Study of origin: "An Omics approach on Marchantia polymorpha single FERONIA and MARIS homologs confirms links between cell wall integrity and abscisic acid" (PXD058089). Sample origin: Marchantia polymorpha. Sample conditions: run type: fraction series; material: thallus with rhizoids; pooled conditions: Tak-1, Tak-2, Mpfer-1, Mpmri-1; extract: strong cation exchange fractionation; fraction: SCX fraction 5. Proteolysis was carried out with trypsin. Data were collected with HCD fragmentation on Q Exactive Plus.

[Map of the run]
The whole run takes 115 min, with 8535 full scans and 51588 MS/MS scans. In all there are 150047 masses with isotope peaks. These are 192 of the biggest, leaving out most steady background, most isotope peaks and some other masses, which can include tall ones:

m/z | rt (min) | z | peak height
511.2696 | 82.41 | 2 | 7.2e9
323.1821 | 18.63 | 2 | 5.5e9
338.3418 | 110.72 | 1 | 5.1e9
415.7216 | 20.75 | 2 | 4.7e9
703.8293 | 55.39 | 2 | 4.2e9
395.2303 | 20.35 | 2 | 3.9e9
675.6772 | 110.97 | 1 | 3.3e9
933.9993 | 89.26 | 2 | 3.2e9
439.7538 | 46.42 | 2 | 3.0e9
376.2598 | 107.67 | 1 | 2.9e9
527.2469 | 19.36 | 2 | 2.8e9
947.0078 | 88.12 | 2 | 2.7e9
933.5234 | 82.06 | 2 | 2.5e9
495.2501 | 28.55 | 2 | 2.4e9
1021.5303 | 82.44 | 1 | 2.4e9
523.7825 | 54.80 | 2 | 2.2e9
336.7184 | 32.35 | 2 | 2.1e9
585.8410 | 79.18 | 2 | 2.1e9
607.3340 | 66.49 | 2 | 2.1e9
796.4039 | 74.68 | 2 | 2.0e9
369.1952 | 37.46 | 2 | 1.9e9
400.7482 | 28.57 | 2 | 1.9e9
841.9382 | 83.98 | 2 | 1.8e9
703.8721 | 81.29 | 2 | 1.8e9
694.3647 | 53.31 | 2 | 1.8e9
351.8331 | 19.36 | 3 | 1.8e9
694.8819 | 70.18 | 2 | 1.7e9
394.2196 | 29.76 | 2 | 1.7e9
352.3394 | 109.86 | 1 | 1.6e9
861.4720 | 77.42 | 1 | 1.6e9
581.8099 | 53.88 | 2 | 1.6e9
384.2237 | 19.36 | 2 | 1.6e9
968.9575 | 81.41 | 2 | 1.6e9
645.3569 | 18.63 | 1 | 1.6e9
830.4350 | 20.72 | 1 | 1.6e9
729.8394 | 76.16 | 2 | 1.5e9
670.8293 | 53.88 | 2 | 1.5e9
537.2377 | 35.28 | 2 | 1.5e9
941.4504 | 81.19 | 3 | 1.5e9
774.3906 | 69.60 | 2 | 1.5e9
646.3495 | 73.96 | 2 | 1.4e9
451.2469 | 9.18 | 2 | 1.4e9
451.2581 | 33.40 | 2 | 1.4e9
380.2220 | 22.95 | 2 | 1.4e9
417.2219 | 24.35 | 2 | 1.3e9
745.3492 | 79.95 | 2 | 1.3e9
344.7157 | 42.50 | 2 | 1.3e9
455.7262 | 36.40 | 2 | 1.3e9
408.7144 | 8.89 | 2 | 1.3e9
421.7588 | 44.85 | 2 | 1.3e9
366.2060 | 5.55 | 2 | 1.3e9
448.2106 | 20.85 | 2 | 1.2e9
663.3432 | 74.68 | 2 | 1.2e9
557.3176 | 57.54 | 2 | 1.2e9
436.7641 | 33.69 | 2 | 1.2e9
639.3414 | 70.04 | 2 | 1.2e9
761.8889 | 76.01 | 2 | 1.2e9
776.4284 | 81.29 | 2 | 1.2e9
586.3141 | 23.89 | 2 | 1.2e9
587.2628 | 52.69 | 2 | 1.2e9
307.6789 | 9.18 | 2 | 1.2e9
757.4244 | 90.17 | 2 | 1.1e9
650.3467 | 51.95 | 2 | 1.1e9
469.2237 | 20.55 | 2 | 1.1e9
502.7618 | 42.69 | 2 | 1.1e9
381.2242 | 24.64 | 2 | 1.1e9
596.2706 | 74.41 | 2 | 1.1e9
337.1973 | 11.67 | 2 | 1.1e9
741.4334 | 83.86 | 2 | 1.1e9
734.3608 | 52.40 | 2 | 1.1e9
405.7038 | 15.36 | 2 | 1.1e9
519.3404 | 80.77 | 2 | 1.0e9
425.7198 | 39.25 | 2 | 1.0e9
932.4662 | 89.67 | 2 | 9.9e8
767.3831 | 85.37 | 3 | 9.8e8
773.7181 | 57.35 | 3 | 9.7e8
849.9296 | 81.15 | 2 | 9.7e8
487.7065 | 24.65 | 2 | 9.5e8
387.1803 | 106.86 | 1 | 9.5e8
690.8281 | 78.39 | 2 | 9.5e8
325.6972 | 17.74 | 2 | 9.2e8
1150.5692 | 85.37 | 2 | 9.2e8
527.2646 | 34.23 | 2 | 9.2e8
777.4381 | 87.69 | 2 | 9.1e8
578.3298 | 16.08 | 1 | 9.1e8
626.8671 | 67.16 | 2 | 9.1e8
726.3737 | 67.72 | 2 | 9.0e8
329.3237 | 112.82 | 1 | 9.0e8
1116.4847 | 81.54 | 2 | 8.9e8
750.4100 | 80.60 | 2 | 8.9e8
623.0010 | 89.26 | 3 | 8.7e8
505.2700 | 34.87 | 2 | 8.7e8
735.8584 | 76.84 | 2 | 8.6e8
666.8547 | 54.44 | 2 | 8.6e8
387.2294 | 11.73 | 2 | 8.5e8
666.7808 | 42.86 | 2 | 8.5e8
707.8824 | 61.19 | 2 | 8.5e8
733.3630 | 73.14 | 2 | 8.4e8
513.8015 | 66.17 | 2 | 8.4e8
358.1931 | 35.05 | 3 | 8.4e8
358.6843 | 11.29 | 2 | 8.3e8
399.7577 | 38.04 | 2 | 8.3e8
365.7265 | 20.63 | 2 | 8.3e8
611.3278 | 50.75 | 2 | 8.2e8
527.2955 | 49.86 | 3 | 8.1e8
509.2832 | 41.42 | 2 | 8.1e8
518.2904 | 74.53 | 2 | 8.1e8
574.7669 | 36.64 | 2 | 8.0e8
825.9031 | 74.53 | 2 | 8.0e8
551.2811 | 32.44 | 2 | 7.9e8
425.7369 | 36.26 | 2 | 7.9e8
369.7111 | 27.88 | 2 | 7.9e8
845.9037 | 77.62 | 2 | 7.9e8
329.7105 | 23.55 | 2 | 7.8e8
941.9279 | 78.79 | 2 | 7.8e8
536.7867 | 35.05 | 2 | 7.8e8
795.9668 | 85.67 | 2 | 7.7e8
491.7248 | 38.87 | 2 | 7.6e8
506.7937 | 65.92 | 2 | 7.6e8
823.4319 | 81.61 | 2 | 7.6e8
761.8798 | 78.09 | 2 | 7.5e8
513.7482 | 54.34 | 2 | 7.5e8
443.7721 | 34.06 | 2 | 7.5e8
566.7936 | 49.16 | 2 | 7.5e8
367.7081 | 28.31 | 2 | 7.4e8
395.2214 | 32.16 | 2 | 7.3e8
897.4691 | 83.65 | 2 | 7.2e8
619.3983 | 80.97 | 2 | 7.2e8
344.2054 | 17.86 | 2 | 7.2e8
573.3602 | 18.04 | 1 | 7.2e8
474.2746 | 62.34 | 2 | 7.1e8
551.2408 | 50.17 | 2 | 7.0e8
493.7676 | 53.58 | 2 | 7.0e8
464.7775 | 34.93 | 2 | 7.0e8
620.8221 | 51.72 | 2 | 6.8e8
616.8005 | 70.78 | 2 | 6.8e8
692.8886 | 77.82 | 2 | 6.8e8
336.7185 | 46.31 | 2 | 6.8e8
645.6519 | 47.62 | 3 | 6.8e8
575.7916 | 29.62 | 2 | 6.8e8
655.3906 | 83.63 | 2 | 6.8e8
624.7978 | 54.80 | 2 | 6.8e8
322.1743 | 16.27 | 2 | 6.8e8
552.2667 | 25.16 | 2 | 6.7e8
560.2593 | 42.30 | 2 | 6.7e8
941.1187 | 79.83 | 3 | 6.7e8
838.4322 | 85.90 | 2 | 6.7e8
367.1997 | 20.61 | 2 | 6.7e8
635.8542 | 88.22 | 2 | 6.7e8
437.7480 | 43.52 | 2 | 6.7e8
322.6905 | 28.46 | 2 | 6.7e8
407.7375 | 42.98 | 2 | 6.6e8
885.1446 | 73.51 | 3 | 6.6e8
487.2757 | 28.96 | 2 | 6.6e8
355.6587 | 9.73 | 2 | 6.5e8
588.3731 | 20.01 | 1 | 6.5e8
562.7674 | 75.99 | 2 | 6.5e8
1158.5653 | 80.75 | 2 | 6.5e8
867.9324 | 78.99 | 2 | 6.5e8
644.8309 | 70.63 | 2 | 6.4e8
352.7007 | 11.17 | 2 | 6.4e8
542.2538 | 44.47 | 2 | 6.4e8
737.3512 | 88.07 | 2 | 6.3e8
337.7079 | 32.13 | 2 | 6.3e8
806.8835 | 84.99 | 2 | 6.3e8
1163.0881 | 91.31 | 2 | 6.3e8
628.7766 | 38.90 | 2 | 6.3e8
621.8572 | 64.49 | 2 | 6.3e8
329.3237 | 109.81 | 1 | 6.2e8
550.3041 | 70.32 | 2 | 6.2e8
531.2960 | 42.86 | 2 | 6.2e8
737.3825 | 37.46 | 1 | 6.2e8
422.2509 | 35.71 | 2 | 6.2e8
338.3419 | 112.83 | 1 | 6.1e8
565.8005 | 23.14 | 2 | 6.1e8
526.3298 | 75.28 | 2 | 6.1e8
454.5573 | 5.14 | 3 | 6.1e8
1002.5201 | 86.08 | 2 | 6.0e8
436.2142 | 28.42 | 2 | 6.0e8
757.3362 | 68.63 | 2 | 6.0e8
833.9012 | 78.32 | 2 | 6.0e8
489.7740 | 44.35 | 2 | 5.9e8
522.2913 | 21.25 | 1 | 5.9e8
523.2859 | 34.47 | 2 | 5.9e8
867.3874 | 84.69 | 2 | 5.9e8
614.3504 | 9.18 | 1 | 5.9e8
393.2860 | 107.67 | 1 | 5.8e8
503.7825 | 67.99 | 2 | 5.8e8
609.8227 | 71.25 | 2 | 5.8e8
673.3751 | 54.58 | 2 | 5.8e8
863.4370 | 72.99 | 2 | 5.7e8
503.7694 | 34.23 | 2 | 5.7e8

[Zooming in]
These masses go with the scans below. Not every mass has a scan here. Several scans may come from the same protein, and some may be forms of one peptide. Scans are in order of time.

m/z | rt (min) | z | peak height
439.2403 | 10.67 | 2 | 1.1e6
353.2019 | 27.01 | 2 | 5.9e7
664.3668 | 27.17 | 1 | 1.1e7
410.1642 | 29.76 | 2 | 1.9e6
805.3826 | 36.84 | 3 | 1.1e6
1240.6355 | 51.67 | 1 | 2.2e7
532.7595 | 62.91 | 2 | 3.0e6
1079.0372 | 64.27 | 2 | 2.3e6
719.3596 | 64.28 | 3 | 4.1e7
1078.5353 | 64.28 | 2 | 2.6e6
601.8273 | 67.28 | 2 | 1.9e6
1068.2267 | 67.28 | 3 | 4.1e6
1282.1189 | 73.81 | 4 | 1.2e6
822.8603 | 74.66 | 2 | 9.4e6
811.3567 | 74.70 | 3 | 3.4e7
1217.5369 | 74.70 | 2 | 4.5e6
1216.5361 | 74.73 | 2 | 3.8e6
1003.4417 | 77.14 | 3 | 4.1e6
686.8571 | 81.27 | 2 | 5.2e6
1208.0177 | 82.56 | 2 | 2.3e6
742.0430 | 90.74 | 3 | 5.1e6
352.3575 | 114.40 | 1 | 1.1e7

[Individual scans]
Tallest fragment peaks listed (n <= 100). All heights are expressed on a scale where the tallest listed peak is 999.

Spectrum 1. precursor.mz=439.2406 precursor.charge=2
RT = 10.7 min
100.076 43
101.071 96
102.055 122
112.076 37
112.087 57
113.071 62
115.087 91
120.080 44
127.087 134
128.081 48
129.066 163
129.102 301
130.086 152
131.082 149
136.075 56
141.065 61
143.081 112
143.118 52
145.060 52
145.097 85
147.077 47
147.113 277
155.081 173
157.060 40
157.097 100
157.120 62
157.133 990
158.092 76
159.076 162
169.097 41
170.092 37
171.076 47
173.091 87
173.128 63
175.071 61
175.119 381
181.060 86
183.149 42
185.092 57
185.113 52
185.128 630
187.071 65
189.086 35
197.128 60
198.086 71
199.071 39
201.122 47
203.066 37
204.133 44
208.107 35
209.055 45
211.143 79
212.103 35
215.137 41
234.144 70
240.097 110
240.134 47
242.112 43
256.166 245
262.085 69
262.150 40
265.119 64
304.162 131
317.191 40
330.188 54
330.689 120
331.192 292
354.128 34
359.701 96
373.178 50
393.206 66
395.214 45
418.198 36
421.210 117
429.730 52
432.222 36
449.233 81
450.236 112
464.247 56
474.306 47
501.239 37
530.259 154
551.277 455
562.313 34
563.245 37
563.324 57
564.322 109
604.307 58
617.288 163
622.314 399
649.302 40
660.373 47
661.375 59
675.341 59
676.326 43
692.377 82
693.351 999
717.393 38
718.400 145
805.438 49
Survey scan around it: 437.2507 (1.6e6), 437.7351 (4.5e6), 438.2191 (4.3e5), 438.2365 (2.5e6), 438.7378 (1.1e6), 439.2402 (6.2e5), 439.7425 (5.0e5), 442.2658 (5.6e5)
Fragment annotation: -
Ranking: no reliable match

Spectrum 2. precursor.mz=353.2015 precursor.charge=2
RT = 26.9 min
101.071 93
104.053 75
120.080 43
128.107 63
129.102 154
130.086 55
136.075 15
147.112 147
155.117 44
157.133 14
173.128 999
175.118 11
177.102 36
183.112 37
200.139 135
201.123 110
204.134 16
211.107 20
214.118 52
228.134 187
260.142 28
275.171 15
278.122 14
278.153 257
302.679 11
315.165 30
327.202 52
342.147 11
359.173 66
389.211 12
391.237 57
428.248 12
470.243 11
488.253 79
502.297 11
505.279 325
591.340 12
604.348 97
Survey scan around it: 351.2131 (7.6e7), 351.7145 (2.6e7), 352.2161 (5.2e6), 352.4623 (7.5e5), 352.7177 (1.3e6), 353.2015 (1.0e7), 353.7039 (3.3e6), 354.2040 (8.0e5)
Fragment annotation: 147.11 [y1], 204.13 [y2], 505.28 [y5], 604.35 [y6], 302.68 [y6^2+], 201.12 [b2], 129.10 [y1-18], 130.09 [y1-17], 488.25 [y5-17], 183.11 [b2-18], 173.13 [a2], 228.13 [int IGG], 359.17 [int MIGG], 104.05 [immonium M]
Ranking:
  TVMIGGK, tentative, 55%
Source protein: Glycogen phosphorylase, muscle form (PYGM, P00489, Oryctolagus cuniculus), a common contaminant, if the peptide is right

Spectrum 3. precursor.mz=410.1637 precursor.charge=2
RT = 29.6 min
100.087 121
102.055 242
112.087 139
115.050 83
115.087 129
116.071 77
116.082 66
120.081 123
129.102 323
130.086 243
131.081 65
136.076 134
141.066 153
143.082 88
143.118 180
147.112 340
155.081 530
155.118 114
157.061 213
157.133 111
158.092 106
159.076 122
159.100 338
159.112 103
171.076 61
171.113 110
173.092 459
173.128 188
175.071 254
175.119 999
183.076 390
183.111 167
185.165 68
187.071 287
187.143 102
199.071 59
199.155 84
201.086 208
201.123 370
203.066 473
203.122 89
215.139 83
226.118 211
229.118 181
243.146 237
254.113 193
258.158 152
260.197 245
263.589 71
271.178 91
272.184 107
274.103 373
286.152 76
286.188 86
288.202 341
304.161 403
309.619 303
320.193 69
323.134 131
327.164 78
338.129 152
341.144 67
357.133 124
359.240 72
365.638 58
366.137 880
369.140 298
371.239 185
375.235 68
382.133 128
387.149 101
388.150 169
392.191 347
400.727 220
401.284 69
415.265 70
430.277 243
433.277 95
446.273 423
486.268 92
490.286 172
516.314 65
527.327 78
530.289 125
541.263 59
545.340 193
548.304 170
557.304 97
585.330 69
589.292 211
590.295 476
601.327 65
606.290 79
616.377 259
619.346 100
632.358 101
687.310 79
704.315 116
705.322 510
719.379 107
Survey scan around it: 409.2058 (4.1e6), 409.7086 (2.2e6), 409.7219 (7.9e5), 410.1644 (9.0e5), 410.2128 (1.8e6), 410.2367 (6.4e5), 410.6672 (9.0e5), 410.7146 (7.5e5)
Fragment annotation: -
Ranking: unassigned

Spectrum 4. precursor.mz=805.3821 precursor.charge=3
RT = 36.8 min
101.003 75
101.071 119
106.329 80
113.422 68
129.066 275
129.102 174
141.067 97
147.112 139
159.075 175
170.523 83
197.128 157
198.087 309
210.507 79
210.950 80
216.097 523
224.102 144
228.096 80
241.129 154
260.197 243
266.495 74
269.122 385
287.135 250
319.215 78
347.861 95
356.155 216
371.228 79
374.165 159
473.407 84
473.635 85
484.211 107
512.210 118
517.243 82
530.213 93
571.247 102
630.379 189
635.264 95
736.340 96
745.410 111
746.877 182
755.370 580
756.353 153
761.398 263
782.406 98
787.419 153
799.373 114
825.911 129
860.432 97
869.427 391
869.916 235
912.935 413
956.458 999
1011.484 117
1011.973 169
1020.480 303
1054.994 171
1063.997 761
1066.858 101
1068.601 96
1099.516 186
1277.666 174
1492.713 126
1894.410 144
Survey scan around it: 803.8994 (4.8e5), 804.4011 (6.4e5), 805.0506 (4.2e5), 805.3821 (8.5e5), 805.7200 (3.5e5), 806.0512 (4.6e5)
Fragment annotation: 147.11 [y1], 260.20 [y2], 630.38 [y6], 745.41 [y7], 860.43 [y8], 1277.67 [y12], 746.88 [y14^2+], 782.41 [y15^2+], 825.91 [y16^2+], 869.43 [y17^2+], 912.94 [y18^2+], 956.46 [y19^2+], 1020.48 [y20^2+], 1064.00 [y21^2+], 1099.52 [y22^2+], 129.07 [b2], 216.10 [b3], 287.14 [b4], 374.17 [b5], 129.10 [y1-18], 371.23 [y3-18], 1011.48 [y20-18^2+], 1011.97 [y20-17^2+], 1054.99 [y21-18^2+], 198.09 [b3-18], 269.12 [b4-18], 356.16 [b5-18], 484.21 [b6-18], 571.25 [b7-18], 101.07 [a2], 799.37 [p-17^3+], 141.07 [int AS-18], 159.08 [int AS]
Ranking:
  GASASQSSSSASQSTTKDDGALEIK picked at isotope +1, firm, 99%
Source protein: RING-type E3 ubiquitin transferase (AXG93_2752s1940, A0A176VTN7)

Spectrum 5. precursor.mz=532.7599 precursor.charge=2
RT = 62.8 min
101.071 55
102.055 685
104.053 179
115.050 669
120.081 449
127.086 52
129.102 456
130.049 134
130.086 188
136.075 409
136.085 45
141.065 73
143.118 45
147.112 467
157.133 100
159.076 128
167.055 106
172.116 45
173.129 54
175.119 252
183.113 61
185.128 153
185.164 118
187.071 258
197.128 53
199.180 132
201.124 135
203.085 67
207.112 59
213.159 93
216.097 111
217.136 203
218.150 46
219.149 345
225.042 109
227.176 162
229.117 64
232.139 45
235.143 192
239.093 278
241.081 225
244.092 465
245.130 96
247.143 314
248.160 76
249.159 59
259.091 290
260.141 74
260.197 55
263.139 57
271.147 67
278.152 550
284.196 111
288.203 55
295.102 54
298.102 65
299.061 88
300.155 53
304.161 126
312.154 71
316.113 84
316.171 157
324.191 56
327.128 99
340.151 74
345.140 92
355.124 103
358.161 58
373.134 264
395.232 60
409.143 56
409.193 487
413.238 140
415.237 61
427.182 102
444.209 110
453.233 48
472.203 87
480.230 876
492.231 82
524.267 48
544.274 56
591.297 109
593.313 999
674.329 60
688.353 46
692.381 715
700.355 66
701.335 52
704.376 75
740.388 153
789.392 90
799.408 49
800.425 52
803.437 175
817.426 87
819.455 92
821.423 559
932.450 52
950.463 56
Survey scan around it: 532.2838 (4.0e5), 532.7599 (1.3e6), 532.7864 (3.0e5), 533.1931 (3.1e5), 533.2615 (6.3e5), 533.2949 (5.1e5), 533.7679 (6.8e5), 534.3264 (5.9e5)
Fragment annotation: 147.11 [y1], 278.15 [y2], 409.19 [y3], 480.23 [y4], 593.31 [y5], 692.38 [y6], 821.42 [y7], 950.46 [y8], 115.05 [b2], 244.09 [b3], 373.13 [b4], 472.20 [b5], 129.10 [y1-18], 130.09 [y1-17], 260.14 [y2-18], 932.45 [y8-18], 355.12 [b4-18], 216.10 [a3], 345.14 [a4], 444.21 [a5], 157.13 [int IA-28], 159.08 [int GE-28], 185.13 [int IA], 185.16 [int VI-28], 187.07 [int GE], 201.12 [int EV-28], 203.09 [int AM], 213.16 [int VI], 229.12 [int EV], 241.08 [int EE-18], 259.09 [int EE], 284.20 [int VIA], 298.10 [int GEE-18], 316.11 [int GEE], 316.17 [int IAM], 340.15 [int EEV-18], 358.16 [int EEV], 413.24 [int EVIA], 415.24 [int VIAM], 102.06 [immonium E], 104.05 [immonium M]
Ranking:
  GGEEVIAMMK, firm, 99%
Source protein: Uncharacterized protein (AXG93_3415s1130, A0A176WG00)

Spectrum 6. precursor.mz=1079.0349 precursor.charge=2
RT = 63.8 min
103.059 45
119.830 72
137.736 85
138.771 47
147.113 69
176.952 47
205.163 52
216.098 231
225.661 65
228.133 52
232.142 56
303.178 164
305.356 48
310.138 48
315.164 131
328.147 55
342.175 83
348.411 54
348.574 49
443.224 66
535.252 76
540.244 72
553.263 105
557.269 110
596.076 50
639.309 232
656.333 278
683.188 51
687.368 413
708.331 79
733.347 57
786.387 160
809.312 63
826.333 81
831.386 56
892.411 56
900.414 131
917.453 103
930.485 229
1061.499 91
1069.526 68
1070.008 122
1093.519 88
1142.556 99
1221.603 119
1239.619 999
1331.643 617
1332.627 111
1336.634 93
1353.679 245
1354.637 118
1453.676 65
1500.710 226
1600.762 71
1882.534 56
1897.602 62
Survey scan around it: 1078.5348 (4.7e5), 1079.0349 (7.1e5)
Fragment annotation: 147.11 [y1], 687.37 [y6], 930.49 [y9], 1142.56 [y11], 1239.62 [y12], 1353.68 [y13], 1500.71 [y14], 216.10 [b2], 315.16 [b3], 443.22 [b4], 557.27 [b5], 656.33 [b6], 917.45 [b8], 1221.60 [y12-18], 1336.63 [y13-17], 540.24 [b5-17], 639.31 [b6-17], 786.39 [b7-17], 900.41 [b8-17], 1069.53 [p-18^2+], 1070.01 [p-17^2+], 228.13 [int VQ], 310.14 [int PPD], 342.18 [int NVQ], 553.26 [int PPDGSV]
Ranking:
  TNVQNVFNPPDGSVPDEAKK picked at isotope +1, firm, 99%
Source protein: GDSL esterase/lipase (AXG93_3891s1080, A0A176WNF7)

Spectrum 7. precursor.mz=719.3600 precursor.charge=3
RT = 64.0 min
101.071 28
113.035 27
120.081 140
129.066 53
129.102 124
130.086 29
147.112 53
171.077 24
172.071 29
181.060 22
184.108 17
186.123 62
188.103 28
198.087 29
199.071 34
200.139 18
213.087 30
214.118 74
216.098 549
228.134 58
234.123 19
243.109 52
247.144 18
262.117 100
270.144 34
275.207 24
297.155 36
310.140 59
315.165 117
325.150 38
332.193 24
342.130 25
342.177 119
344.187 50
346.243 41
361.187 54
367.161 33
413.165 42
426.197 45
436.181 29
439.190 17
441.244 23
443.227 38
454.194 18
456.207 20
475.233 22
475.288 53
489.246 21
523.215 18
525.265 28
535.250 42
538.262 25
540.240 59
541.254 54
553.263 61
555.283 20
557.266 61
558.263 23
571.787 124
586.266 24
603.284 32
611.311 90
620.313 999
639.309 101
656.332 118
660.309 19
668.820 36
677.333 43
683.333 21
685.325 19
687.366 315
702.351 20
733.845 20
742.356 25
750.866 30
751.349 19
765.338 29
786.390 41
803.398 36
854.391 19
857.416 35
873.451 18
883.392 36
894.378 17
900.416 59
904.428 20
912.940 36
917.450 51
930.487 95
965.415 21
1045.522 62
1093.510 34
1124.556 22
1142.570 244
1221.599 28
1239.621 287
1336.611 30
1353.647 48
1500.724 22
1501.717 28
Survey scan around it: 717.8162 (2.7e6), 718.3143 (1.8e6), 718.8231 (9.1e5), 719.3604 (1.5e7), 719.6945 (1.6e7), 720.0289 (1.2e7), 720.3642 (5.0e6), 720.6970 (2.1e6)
Fragment annotation: 147.11 [y1], 275.21 [y2], 346.24 [y3], 475.29 [y4], 687.37 [y6], 344.19 [y6^2+], 930.49 [y9], 1045.52 [y10], 1142.57 [y11], 571.79 [y11^2+], 1239.62 [y12], 620.31 [y12^2+], 1353.65 [y13], 677.33 [y13^2+], 1500.72 [y14], 750.87 [y14^2+], 857.42 [y16^2+], 216.10 [b2], 315.17 [b3], 443.23 [b4], 557.27 [b5], 656.33 [b6], 803.40 [b7], 917.45 [b8], 129.10 [y1-18], 130.09 [y1-17], 1124.56 [y11-18], 1221.60 [y12-18], 611.31 [y12-18^2+], 668.82 [y13-17^2+], 742.36 [y14-17^2+], 912.94 [y17-17^2+], 198.09 [b2-18], 199.07 [b2-17], 297.16 [b3-18], 426.20 [b4-17], 540.24 [b5-17], 639.31 [b6-17], 900.42 [b8-17], 188.10 [a2], 186.12 [int NV-28], 200.14 [int AK], 213.09 [int PD], 214.12 [int NV], 228.13 [int VQ], 234.12 [int FN-28], 243.11 [int QN], 247.14 [int VF], 262.12 [int FN], 310.14 [int PPD], 342.13 [int PDE], 342.18 [int NVQ], 361.19 [int NVF], 367.16 [int PPDG], 413.17 [int PDEA], 441.24 [int VQNV], 454.19 [int PPDGS], 456.21 [int PDGSV], 475.23 [int NVFN], 489.25 [int QNVF], 553.26 [int PPDGSV], 101.07 [immonium Q], 120.08 [immonium F], 1501.72 [y14 M+1]
Ranking:
  TNVQNVFNPPDGSVPDEAKK, firm, 99%
Source protein: GDSL esterase/lipase (AXG93_3891s1080, A0A176WNF7)

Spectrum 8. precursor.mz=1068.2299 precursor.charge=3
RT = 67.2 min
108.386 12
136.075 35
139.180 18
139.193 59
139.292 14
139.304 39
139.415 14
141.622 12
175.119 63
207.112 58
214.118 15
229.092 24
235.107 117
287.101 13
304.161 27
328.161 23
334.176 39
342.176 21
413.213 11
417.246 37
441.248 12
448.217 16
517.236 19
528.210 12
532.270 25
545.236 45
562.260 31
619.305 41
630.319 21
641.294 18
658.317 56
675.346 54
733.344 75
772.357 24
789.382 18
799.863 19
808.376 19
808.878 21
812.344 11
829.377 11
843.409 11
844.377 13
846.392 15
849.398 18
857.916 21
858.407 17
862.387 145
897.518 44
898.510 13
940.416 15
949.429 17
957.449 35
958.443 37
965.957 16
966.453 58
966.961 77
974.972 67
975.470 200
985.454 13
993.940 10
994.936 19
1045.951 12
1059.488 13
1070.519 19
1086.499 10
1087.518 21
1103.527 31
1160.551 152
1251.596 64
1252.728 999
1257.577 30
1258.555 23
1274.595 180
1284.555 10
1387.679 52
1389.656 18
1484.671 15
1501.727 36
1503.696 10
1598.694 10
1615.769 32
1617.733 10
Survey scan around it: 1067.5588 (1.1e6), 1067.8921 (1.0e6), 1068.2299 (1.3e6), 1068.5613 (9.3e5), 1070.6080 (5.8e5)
Fragment annotation: -
Ranking: unknown

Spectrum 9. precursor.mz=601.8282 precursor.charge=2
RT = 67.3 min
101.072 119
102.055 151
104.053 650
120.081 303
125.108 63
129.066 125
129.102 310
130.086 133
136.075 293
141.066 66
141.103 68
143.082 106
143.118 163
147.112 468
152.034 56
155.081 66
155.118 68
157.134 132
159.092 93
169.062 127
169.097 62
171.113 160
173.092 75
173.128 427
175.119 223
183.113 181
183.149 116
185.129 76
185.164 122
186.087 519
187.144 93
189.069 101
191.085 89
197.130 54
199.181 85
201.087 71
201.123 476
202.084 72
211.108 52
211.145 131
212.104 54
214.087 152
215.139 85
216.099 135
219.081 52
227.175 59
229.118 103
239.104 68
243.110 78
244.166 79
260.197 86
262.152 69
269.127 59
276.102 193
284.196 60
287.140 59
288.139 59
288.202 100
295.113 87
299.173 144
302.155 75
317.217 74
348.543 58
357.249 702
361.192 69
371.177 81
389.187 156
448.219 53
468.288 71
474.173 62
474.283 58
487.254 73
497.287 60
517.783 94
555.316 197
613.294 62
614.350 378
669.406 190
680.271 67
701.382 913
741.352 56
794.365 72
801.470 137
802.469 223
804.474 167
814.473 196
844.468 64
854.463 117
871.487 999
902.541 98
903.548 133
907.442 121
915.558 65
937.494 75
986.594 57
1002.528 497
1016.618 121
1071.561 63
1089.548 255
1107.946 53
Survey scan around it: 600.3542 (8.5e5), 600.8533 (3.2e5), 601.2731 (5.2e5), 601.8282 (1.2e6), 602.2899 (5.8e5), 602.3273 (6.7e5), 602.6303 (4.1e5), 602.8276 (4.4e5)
Fragment annotation: 147.11 [y1], 260.20 [y2], 357.25 [y3], 614.35 [y6], 701.38 [y7], 814.47 [y8], 871.49 [y9], 1002.53 [y10], 201.12 [b2], 389.19 [b4], 129.10 [y1-18], 130.09 [y1-17], 854.46 [y9-17], 183.11 [b2-18], 371.18 [b4-18], 173.13 [a2], 361.19 [a4], 101.07 [int GA-28], 129.07 [int GA], 143.12 [int GL-28], 171.11 [int GL], 173.09 [int AE-28], 183.15 [int PI-28], 189.07 [int MG], 191.09 [int SM-28], 201.09 [int AE], 211.15 [int PI], 216.10 [int SGA], 219.08 [int SM], 276.10 [int SMG], 302.16 [int MGL], 102.06 [immonium E], 104.05 [immonium M]
Ranking:
  LSMGLSGAEPIK, firm, 99%
Source protein: MBD domain-containing protein (AXG93_2253s1100, A0A176VS78)

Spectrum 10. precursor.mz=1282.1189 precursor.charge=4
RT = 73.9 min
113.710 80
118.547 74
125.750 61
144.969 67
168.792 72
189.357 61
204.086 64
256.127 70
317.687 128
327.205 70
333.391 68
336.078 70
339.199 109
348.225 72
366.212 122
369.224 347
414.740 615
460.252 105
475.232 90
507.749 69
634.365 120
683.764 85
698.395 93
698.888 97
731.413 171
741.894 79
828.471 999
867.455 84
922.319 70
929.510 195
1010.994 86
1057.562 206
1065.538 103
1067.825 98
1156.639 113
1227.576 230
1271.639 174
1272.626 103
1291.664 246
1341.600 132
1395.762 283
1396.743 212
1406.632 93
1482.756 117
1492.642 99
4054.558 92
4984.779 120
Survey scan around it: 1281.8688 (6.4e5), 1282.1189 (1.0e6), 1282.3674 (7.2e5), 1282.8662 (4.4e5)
Fragment annotation: -
Ranking: none found

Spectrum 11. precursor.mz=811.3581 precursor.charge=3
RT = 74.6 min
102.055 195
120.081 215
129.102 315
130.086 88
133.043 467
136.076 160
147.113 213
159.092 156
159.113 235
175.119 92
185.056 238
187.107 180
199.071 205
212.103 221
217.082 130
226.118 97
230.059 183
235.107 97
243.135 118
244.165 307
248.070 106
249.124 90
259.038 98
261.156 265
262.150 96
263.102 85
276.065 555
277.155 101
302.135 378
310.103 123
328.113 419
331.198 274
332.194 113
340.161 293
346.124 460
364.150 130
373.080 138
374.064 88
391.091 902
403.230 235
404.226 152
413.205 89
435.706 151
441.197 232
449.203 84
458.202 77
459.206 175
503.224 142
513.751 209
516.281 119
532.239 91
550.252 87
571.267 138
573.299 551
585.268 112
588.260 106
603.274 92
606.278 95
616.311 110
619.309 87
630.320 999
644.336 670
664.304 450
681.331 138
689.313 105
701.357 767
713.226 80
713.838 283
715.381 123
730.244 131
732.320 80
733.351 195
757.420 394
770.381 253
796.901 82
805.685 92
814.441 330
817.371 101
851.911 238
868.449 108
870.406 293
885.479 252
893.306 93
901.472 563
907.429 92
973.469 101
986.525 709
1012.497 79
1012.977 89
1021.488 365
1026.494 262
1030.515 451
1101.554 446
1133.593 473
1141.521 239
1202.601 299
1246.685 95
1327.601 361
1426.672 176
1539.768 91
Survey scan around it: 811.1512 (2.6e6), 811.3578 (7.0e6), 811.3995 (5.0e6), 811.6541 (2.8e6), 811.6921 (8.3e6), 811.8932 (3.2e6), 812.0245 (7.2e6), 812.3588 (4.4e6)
Fragment annotation: 147.11 [y1], 261.16 [y2], 332.19 [y3], 403.23 [y4], 619.31 [y6], 733.35 [y7], 870.41 [y8], 435.71 [y8^2+], 1026.49 [y10], 513.75 [y10^2+], 1141.52 [y11], 571.27 [y11^2+], 1327.60 [y12], 664.30 [y12^2+], 1426.67 [y13], 713.84 [y13^2+], 770.38 [y14^2+], 851.91 [y15^2+], 1021.49 [y18^2+], 681.33 [y18^3+], 276.07 [b2], 391.09 [b3], 730.24 [b6], 893.31 [b7], 129.10 [y1-18], 130.09 [y1-17], 907.43 [y16-17^2+], 1012.98 [y18-17^2+], 373.08 [b3-18], 713.23 [b6-17], 133.04 [a1], 248.07 [a2], 805.69 [p-17^3+], 328.11 [int DDP], 340.16 [int PNQ], 458.20 [int VWDG], 503.22 [int PNQY], 616.31 [int PNQYL], 715.38 [int PNQYLV], 136.08 [immonium Y], 159.09 [immonium W]
Ranking:
  C[+57.0215]DDPNQYLVWDGVHNTDAANK, firm, 99%
Source protein: GDSL esterase/lipase (AXG93_3891s1080, A0A176WNF7)

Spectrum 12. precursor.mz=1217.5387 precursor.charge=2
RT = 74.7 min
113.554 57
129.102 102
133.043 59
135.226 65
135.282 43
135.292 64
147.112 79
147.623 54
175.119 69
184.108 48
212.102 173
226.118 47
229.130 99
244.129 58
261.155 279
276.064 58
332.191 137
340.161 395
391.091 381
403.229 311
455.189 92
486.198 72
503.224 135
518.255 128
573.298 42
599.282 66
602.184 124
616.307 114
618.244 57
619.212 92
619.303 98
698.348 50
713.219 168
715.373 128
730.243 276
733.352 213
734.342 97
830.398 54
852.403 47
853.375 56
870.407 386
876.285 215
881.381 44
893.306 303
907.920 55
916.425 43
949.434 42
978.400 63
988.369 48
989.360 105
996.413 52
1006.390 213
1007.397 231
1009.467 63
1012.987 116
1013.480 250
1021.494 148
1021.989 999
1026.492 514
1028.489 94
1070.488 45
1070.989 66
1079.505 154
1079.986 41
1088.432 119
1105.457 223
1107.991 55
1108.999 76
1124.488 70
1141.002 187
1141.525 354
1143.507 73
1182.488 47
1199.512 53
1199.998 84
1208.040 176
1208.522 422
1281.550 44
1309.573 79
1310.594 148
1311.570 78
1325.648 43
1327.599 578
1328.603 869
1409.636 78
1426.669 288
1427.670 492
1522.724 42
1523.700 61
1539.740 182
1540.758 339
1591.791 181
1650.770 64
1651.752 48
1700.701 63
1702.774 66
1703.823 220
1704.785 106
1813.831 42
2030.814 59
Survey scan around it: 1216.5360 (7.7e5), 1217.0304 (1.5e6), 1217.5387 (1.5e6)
Fragment annotation: 147.11 [y1], 261.16 [y2], 332.19 [y3], 403.23 [y4], 518.26 [y5], 619.30 [y6], 733.35 [y7], 870.41 [y8], 1026.49 [y10], 1141.53 [y11], 1327.60 [y12], 1426.67 [y13], 1539.74 [y14], 1021.49 [y18^2+], 276.06 [b2], 391.09 [b3], 602.18 [b5], 730.24 [b6], 893.31 [b7], 1006.39 [b8], 1105.46 [b9], 129.10 [y1-18], 244.13 [y2-17], 853.38 [y8-17], 1009.47 [y10-17], 1124.49 [y11-17], 1409.64 [y13-17], 1522.72 [y14-17], 1813.83 [y16-17], 1070.49 [y19-17^2+], 713.22 [b6-17], 876.29 [b7-17], 989.36 [b8-17], 1088.43 [b9-17], 133.04 [a1], 978.40 [a8], 184.11 [int PN-28], 212.10 [int PN], 340.16 [int PNQ], 455.19 [int DPNQ], 503.22 [int PNQY], 616.31 [int PNQYL], 715.37 [int PNQYLV], 1007.40 [b8 M+1], 1021.99 [y18^2+ M+1], 1070.99 [y19-17^2+ M+1], 1328.60 [y12 M+1], 1427.67 [y13 M+1]
Ranking:
  C[+57.0215]DDPNQYLVWDGVHNTDAANK picked at isotope +2, firm, 99%
Source protein: GDSL esterase/lipase (AXG93_3891s1080, A0A176WNF7)

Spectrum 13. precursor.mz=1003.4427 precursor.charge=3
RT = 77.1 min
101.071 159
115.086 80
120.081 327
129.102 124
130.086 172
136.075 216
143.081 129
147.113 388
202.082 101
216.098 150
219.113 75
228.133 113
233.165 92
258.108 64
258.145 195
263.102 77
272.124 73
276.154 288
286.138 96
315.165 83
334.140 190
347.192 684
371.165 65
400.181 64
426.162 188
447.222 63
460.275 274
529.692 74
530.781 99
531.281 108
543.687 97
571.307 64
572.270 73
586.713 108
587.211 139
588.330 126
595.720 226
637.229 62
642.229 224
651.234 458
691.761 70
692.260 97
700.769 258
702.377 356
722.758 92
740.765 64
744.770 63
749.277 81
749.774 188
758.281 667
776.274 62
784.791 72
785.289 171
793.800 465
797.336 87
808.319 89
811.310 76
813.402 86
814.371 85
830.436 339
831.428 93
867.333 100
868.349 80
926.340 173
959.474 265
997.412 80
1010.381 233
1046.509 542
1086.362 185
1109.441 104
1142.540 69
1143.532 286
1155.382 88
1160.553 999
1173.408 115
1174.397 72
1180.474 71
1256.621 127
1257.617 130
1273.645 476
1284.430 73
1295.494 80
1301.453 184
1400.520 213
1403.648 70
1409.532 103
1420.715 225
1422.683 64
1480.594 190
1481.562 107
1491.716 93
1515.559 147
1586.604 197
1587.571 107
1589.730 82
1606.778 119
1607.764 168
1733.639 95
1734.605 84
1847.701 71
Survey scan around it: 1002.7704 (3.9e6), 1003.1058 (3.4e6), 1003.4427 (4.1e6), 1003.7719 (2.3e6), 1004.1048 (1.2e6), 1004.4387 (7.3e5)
Fragment annotation: 147.11 [y1], 276.15 [y2], 347.19 [y3], 460.28 [y4], 588.33 [y5], 702.38 [y6], 830.44 [y7], 959.47 [y8], 1046.51 [y9], 1160.55 [y10], 1273.65 [y11], 1420.72 [y12], 1606.78 [y14], 143.08 [b2], 272.12 [b3], 400.18 [b4], 811.31 [b7], 926.34 [b8], 1086.36 [b9], 543.69 [b9^2+], 1173.41 [b10], 587.21 [b10^2+], 1301.45 [b11], 651.23 [b11^2+], 1400.52 [b12], 700.77 [b12^2+], 1515.56 [b13], 758.28 [b13^2+], 1586.60 [b14], 793.80 [b14^2+], 1733.64 [b15], 867.33 [b15^2+], 129.10 [y1-18], 130.09 [y1-17], 258.15 [y2-18], 571.31 [y5-17], 813.40 [y7-17], 1142.54 [y10-18], 1143.53 [y10-17], 572.27 [y10-17^2+], 1256.62 [y11-17], 1589.73 [y14-17], 1155.38 [b10-18], 1284.43 [b11-17], 642.23 [b11-18^2+], 691.76 [b12-18^2+], 692.26 [b12-17^2+], 749.28 [b13-18^2+], 749.77 [b13-17^2+], 784.79 [b14-18^2+], 785.29 [b14-17^2+], 115.09 [a2], 202.08 [int NS], 216.10 [int SQ], 219.11 [int AF], 228.13 [int QV], 258.11 [int EQ], 286.14 [int VDA], 315.17 [int SQV], 334.14 [int DAF], 371.17 [int QNQ], 447.22 [int DAFL], 101.07 [immonium Q], 120.08 [immonium F], 1257.62 [y11-17 M+1]
Ranking:
  AAEQC[+57.0215]HNDC[+57.0215]SQVDAFLNSEQNQLAEK picked at isotope +2, firm, 99%
Source protein: Gamma-soluble NSF attachment protein (AXG93_3310s1130, A0A176W0X5)

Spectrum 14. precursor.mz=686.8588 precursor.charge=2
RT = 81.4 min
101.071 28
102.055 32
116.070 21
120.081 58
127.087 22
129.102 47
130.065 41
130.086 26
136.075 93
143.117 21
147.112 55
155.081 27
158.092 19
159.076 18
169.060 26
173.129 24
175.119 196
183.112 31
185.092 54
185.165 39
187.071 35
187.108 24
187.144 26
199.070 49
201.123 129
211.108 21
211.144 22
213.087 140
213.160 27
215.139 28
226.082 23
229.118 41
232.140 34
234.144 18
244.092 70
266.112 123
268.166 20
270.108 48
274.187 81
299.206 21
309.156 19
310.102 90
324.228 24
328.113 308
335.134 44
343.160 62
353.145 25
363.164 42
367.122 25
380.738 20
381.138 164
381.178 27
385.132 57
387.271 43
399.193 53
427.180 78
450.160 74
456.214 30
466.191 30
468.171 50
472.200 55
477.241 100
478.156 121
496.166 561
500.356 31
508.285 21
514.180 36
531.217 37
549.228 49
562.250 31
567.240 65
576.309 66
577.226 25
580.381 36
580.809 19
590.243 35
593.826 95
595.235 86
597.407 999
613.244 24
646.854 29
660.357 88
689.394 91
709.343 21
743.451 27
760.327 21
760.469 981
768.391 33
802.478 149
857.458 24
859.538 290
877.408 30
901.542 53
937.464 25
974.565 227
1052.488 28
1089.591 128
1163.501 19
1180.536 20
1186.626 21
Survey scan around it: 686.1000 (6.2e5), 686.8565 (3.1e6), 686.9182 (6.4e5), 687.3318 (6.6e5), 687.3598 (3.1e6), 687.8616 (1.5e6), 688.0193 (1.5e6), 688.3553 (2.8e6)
Fragment annotation: 175.12 [y1], 274.19 [y2], 387.27 [y3], 500.36 [y4], 597.41 [y5], 760.47 [y6], 380.74 [y6^2+], 859.54 [y7], 974.57 [y8], 1089.59 [y9], 593.83 [y10^2+], 187.07 [b2], 514.18 [b5], 613.24 [b6], 158.09 [y1-17], 580.38 [y5-17], 743.45 [y6-17], 169.06 [b2-18], 266.11 [b3-18], 381.14 [b4-18], 496.17 [b5-18], 595.24 [b6-18], 102.06 [a1], 159.08 [a2], 127.09 [int GP-28], 155.08 [int GP], 185.09 [int PD-28], 185.17 [int LV-28], 211.14 [int PL], 213.09 [int PD], 213.16 [int LV], 270.11 [int GPD], 324.23 [int PLL], 328.11 [int PDD], 385.13 [int GPDD], 427.18 [int PDDV], 590.24 [int PDDVY], 136.08 [immonium Y]
Ranking:
  EGPDDVYPLLVR, firm, 99%
Source protein: RING-type E3 ubiquitin transferase (AXG93_2752s1940, A0A176VTN7)

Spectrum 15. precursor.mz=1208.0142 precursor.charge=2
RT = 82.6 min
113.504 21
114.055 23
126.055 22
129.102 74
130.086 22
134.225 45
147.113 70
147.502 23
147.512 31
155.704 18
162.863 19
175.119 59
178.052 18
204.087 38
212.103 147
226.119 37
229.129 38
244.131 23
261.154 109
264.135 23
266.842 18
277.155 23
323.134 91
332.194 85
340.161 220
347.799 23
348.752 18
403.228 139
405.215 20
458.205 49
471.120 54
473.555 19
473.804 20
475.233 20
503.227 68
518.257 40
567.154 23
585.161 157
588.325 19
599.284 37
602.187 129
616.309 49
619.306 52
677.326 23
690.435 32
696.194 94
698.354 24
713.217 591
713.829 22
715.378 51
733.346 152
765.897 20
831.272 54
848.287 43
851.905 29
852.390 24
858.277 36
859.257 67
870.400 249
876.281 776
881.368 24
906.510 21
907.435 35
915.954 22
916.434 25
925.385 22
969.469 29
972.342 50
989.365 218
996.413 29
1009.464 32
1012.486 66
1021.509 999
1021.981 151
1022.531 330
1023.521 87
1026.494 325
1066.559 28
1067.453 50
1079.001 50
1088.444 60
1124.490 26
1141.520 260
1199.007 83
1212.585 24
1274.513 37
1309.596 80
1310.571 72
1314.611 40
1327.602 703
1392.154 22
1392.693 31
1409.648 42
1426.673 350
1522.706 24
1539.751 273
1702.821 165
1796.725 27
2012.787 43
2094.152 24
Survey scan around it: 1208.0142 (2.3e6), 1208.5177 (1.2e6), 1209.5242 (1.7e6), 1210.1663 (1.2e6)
Compared with scan 11, the neutral mass is about 17.04 Da lighter. Recurring here: scan 11's y7, y8, y10, y11, y12, y13, y13^2+ and y15^2+. Shifted by that mass: scan 11's b6 to 713.22, b7 to 876.28.
Fragment annotation: 147.11 [y1], 261.15 [y2], 332.19 [y3], 403.23 [y4], 518.26 [y5], 619.31 [y6], 733.35 [y7], 870.40 [y8], 969.47 [y9], 1026.49 [y10], 1141.52 [y11], 1327.60 [y12], 1426.67 [y13], 713.83 [y13^2+], 1539.75 [y14], 1702.82 [y15], 851.91 [y15^2+], 915.95 [y16^2+], 1079.00 [y19^2+], 471.12 [b4], 585.16 [b5], 713.22 [b6], 876.28 [b7], 989.37 [b8], 1088.44 [b9], 1274.51 [b10], 1796.73 [b15], 2012.79 [b17], 129.10 [y1-18], 130.09 [y1-17], 244.13 [y2-17], 852.39 [y8-18], 1009.46 [y10-17], 1124.49 [y11-17], 1309.60 [y12-18], 1310.57 [y12-17], 1409.65 [y13-17], 1522.71 [y14-17], 907.44 [y16-17^2+], 1012.49 [y18-18^2+], 567.15 [b5-18], 696.19 [b6-17], 858.28 [b7-18], 859.26 [b7-17], 972.34 [b8-17], 848.29 [a7], 1199.01 [p-18^2+], 212.10 [int PN], 277.16 [int YL], 340.16 [int PNQ], 405.22 [int QYL], 458.21 [int VWDG], 503.23 [int PNQY], 616.31 [int PNQYL], 715.38 [int PNQYLV]
Ranking:
  C[+39.9949]DDPNQYLVWDGVHNTDAANK, fair, 70%
Source protein: GDSL esterase/lipase (AXG93_3891s1080, A0A176WNF7), if the peptide is right

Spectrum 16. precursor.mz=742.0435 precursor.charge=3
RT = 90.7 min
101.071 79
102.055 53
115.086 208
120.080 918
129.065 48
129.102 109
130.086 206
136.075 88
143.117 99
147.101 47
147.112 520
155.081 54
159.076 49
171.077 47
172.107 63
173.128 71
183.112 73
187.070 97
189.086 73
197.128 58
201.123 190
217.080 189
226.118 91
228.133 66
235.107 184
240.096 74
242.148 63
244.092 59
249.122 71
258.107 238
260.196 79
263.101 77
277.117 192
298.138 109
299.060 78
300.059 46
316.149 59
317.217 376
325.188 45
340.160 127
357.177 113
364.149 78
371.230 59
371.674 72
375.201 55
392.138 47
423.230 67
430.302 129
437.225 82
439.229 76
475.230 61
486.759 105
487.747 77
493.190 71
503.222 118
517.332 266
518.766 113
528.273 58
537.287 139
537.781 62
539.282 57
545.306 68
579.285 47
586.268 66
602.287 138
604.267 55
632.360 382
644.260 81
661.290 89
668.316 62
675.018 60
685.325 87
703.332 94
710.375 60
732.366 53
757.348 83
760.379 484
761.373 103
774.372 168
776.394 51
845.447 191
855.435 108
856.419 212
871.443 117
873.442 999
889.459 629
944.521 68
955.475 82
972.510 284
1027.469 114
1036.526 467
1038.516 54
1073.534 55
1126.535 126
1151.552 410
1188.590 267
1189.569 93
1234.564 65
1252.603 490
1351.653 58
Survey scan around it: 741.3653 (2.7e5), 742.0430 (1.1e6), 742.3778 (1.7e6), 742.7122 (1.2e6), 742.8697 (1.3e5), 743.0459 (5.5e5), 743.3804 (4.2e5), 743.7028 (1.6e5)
Fragment annotation: -
Ranking: unassigned

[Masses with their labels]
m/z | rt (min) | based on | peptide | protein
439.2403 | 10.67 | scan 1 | unlabelled | -
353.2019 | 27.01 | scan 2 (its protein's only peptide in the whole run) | TVMIGGK (uncertain) | PYGM of Oryctolagus cuniculus, a contaminant, if the peptide is right (rests on one peptide)
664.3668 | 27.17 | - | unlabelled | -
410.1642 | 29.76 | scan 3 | unlabelled | -
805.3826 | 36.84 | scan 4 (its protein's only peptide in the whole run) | GASASQSSSSASQSTTKDDGALEIK picked at isotope +1 | RING-type E3 ubiquitin transferase (A0A176VTN7) (rests on one peptide)
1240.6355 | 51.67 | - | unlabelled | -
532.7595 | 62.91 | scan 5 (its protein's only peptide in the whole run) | GGEEVIAMMK | Uncharacterized protein (A0A176WG00) (rests on one peptide)
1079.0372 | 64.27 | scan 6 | TNVQNVFNPPDGSVPDEAKK picked at isotope +1 | GDSL esterase/lipase (A0A176WNF7)
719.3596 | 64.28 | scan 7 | TNVQNVFNPPDGSVPDEAKK | GDSL esterase/lipase (A0A176WNF7)
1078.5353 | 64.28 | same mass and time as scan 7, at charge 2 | TNVQNVFNPPDGSVPDEAKK | GDSL esterase/lipase (A0A176WNF7)
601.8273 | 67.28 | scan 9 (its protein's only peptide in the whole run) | LSMGLSGAEPIK | MBD domain-containing protein (A0A176VS78) (rests on one peptide)
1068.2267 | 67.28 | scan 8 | unlabelled | -
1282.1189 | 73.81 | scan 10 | unlabelled | -
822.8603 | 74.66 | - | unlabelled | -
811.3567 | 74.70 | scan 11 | C[+57.0215]DDPNQYLVWDGVHNTDAANK | GDSL esterase/lipase (A0A176WNF7)
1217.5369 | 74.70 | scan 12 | C[+57.0215]DDPNQYLVWDGVHNTDAANK picked at isotope +2 | GDSL esterase/lipase (A0A176WNF7)
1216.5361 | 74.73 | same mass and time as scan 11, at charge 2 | C[+57.0215]DDPNQYLVWDGVHNTDAANK | GDSL esterase/lipase (A0A176WNF7)
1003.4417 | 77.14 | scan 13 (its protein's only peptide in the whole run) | AAEQC[+57.0215]HNDC[+57.0215]SQVDAFLNSEQNQLAEK picked at isotope +2 | Gamma-soluble NSF attachment protein (A0A176W0X5) (rests on one peptide)
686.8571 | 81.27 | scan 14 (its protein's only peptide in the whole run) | EGPDDVYPLLVR | RING-type E3 ubiquitin transferase (A0A176VTN7) (rests on one peptide)
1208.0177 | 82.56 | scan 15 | C[+39.9949]DDPNQYLVWDGVHNTDAANK (uncertain) | GDSL esterase/lipase (A0A176WNF7), if the peptide is right
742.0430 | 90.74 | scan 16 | unlabelled | -
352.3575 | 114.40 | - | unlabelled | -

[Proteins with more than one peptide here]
- Scans 4 and 14: 2 peptides of RING-type E3 ubiquitin transferase (AXG93_2752s1940, A0A176VTN7). These scans cover residues 220-231 and 427-451 of its 457 residues.
- Scans 6, 7, 11 and 12: 2 peptides of GDSL esterase/lipase (AXG93_3891s1080, A0A176WNF7). These scans cover residues 136-155 and 359-379 of its 407 residues. Scan 15 may belong here too.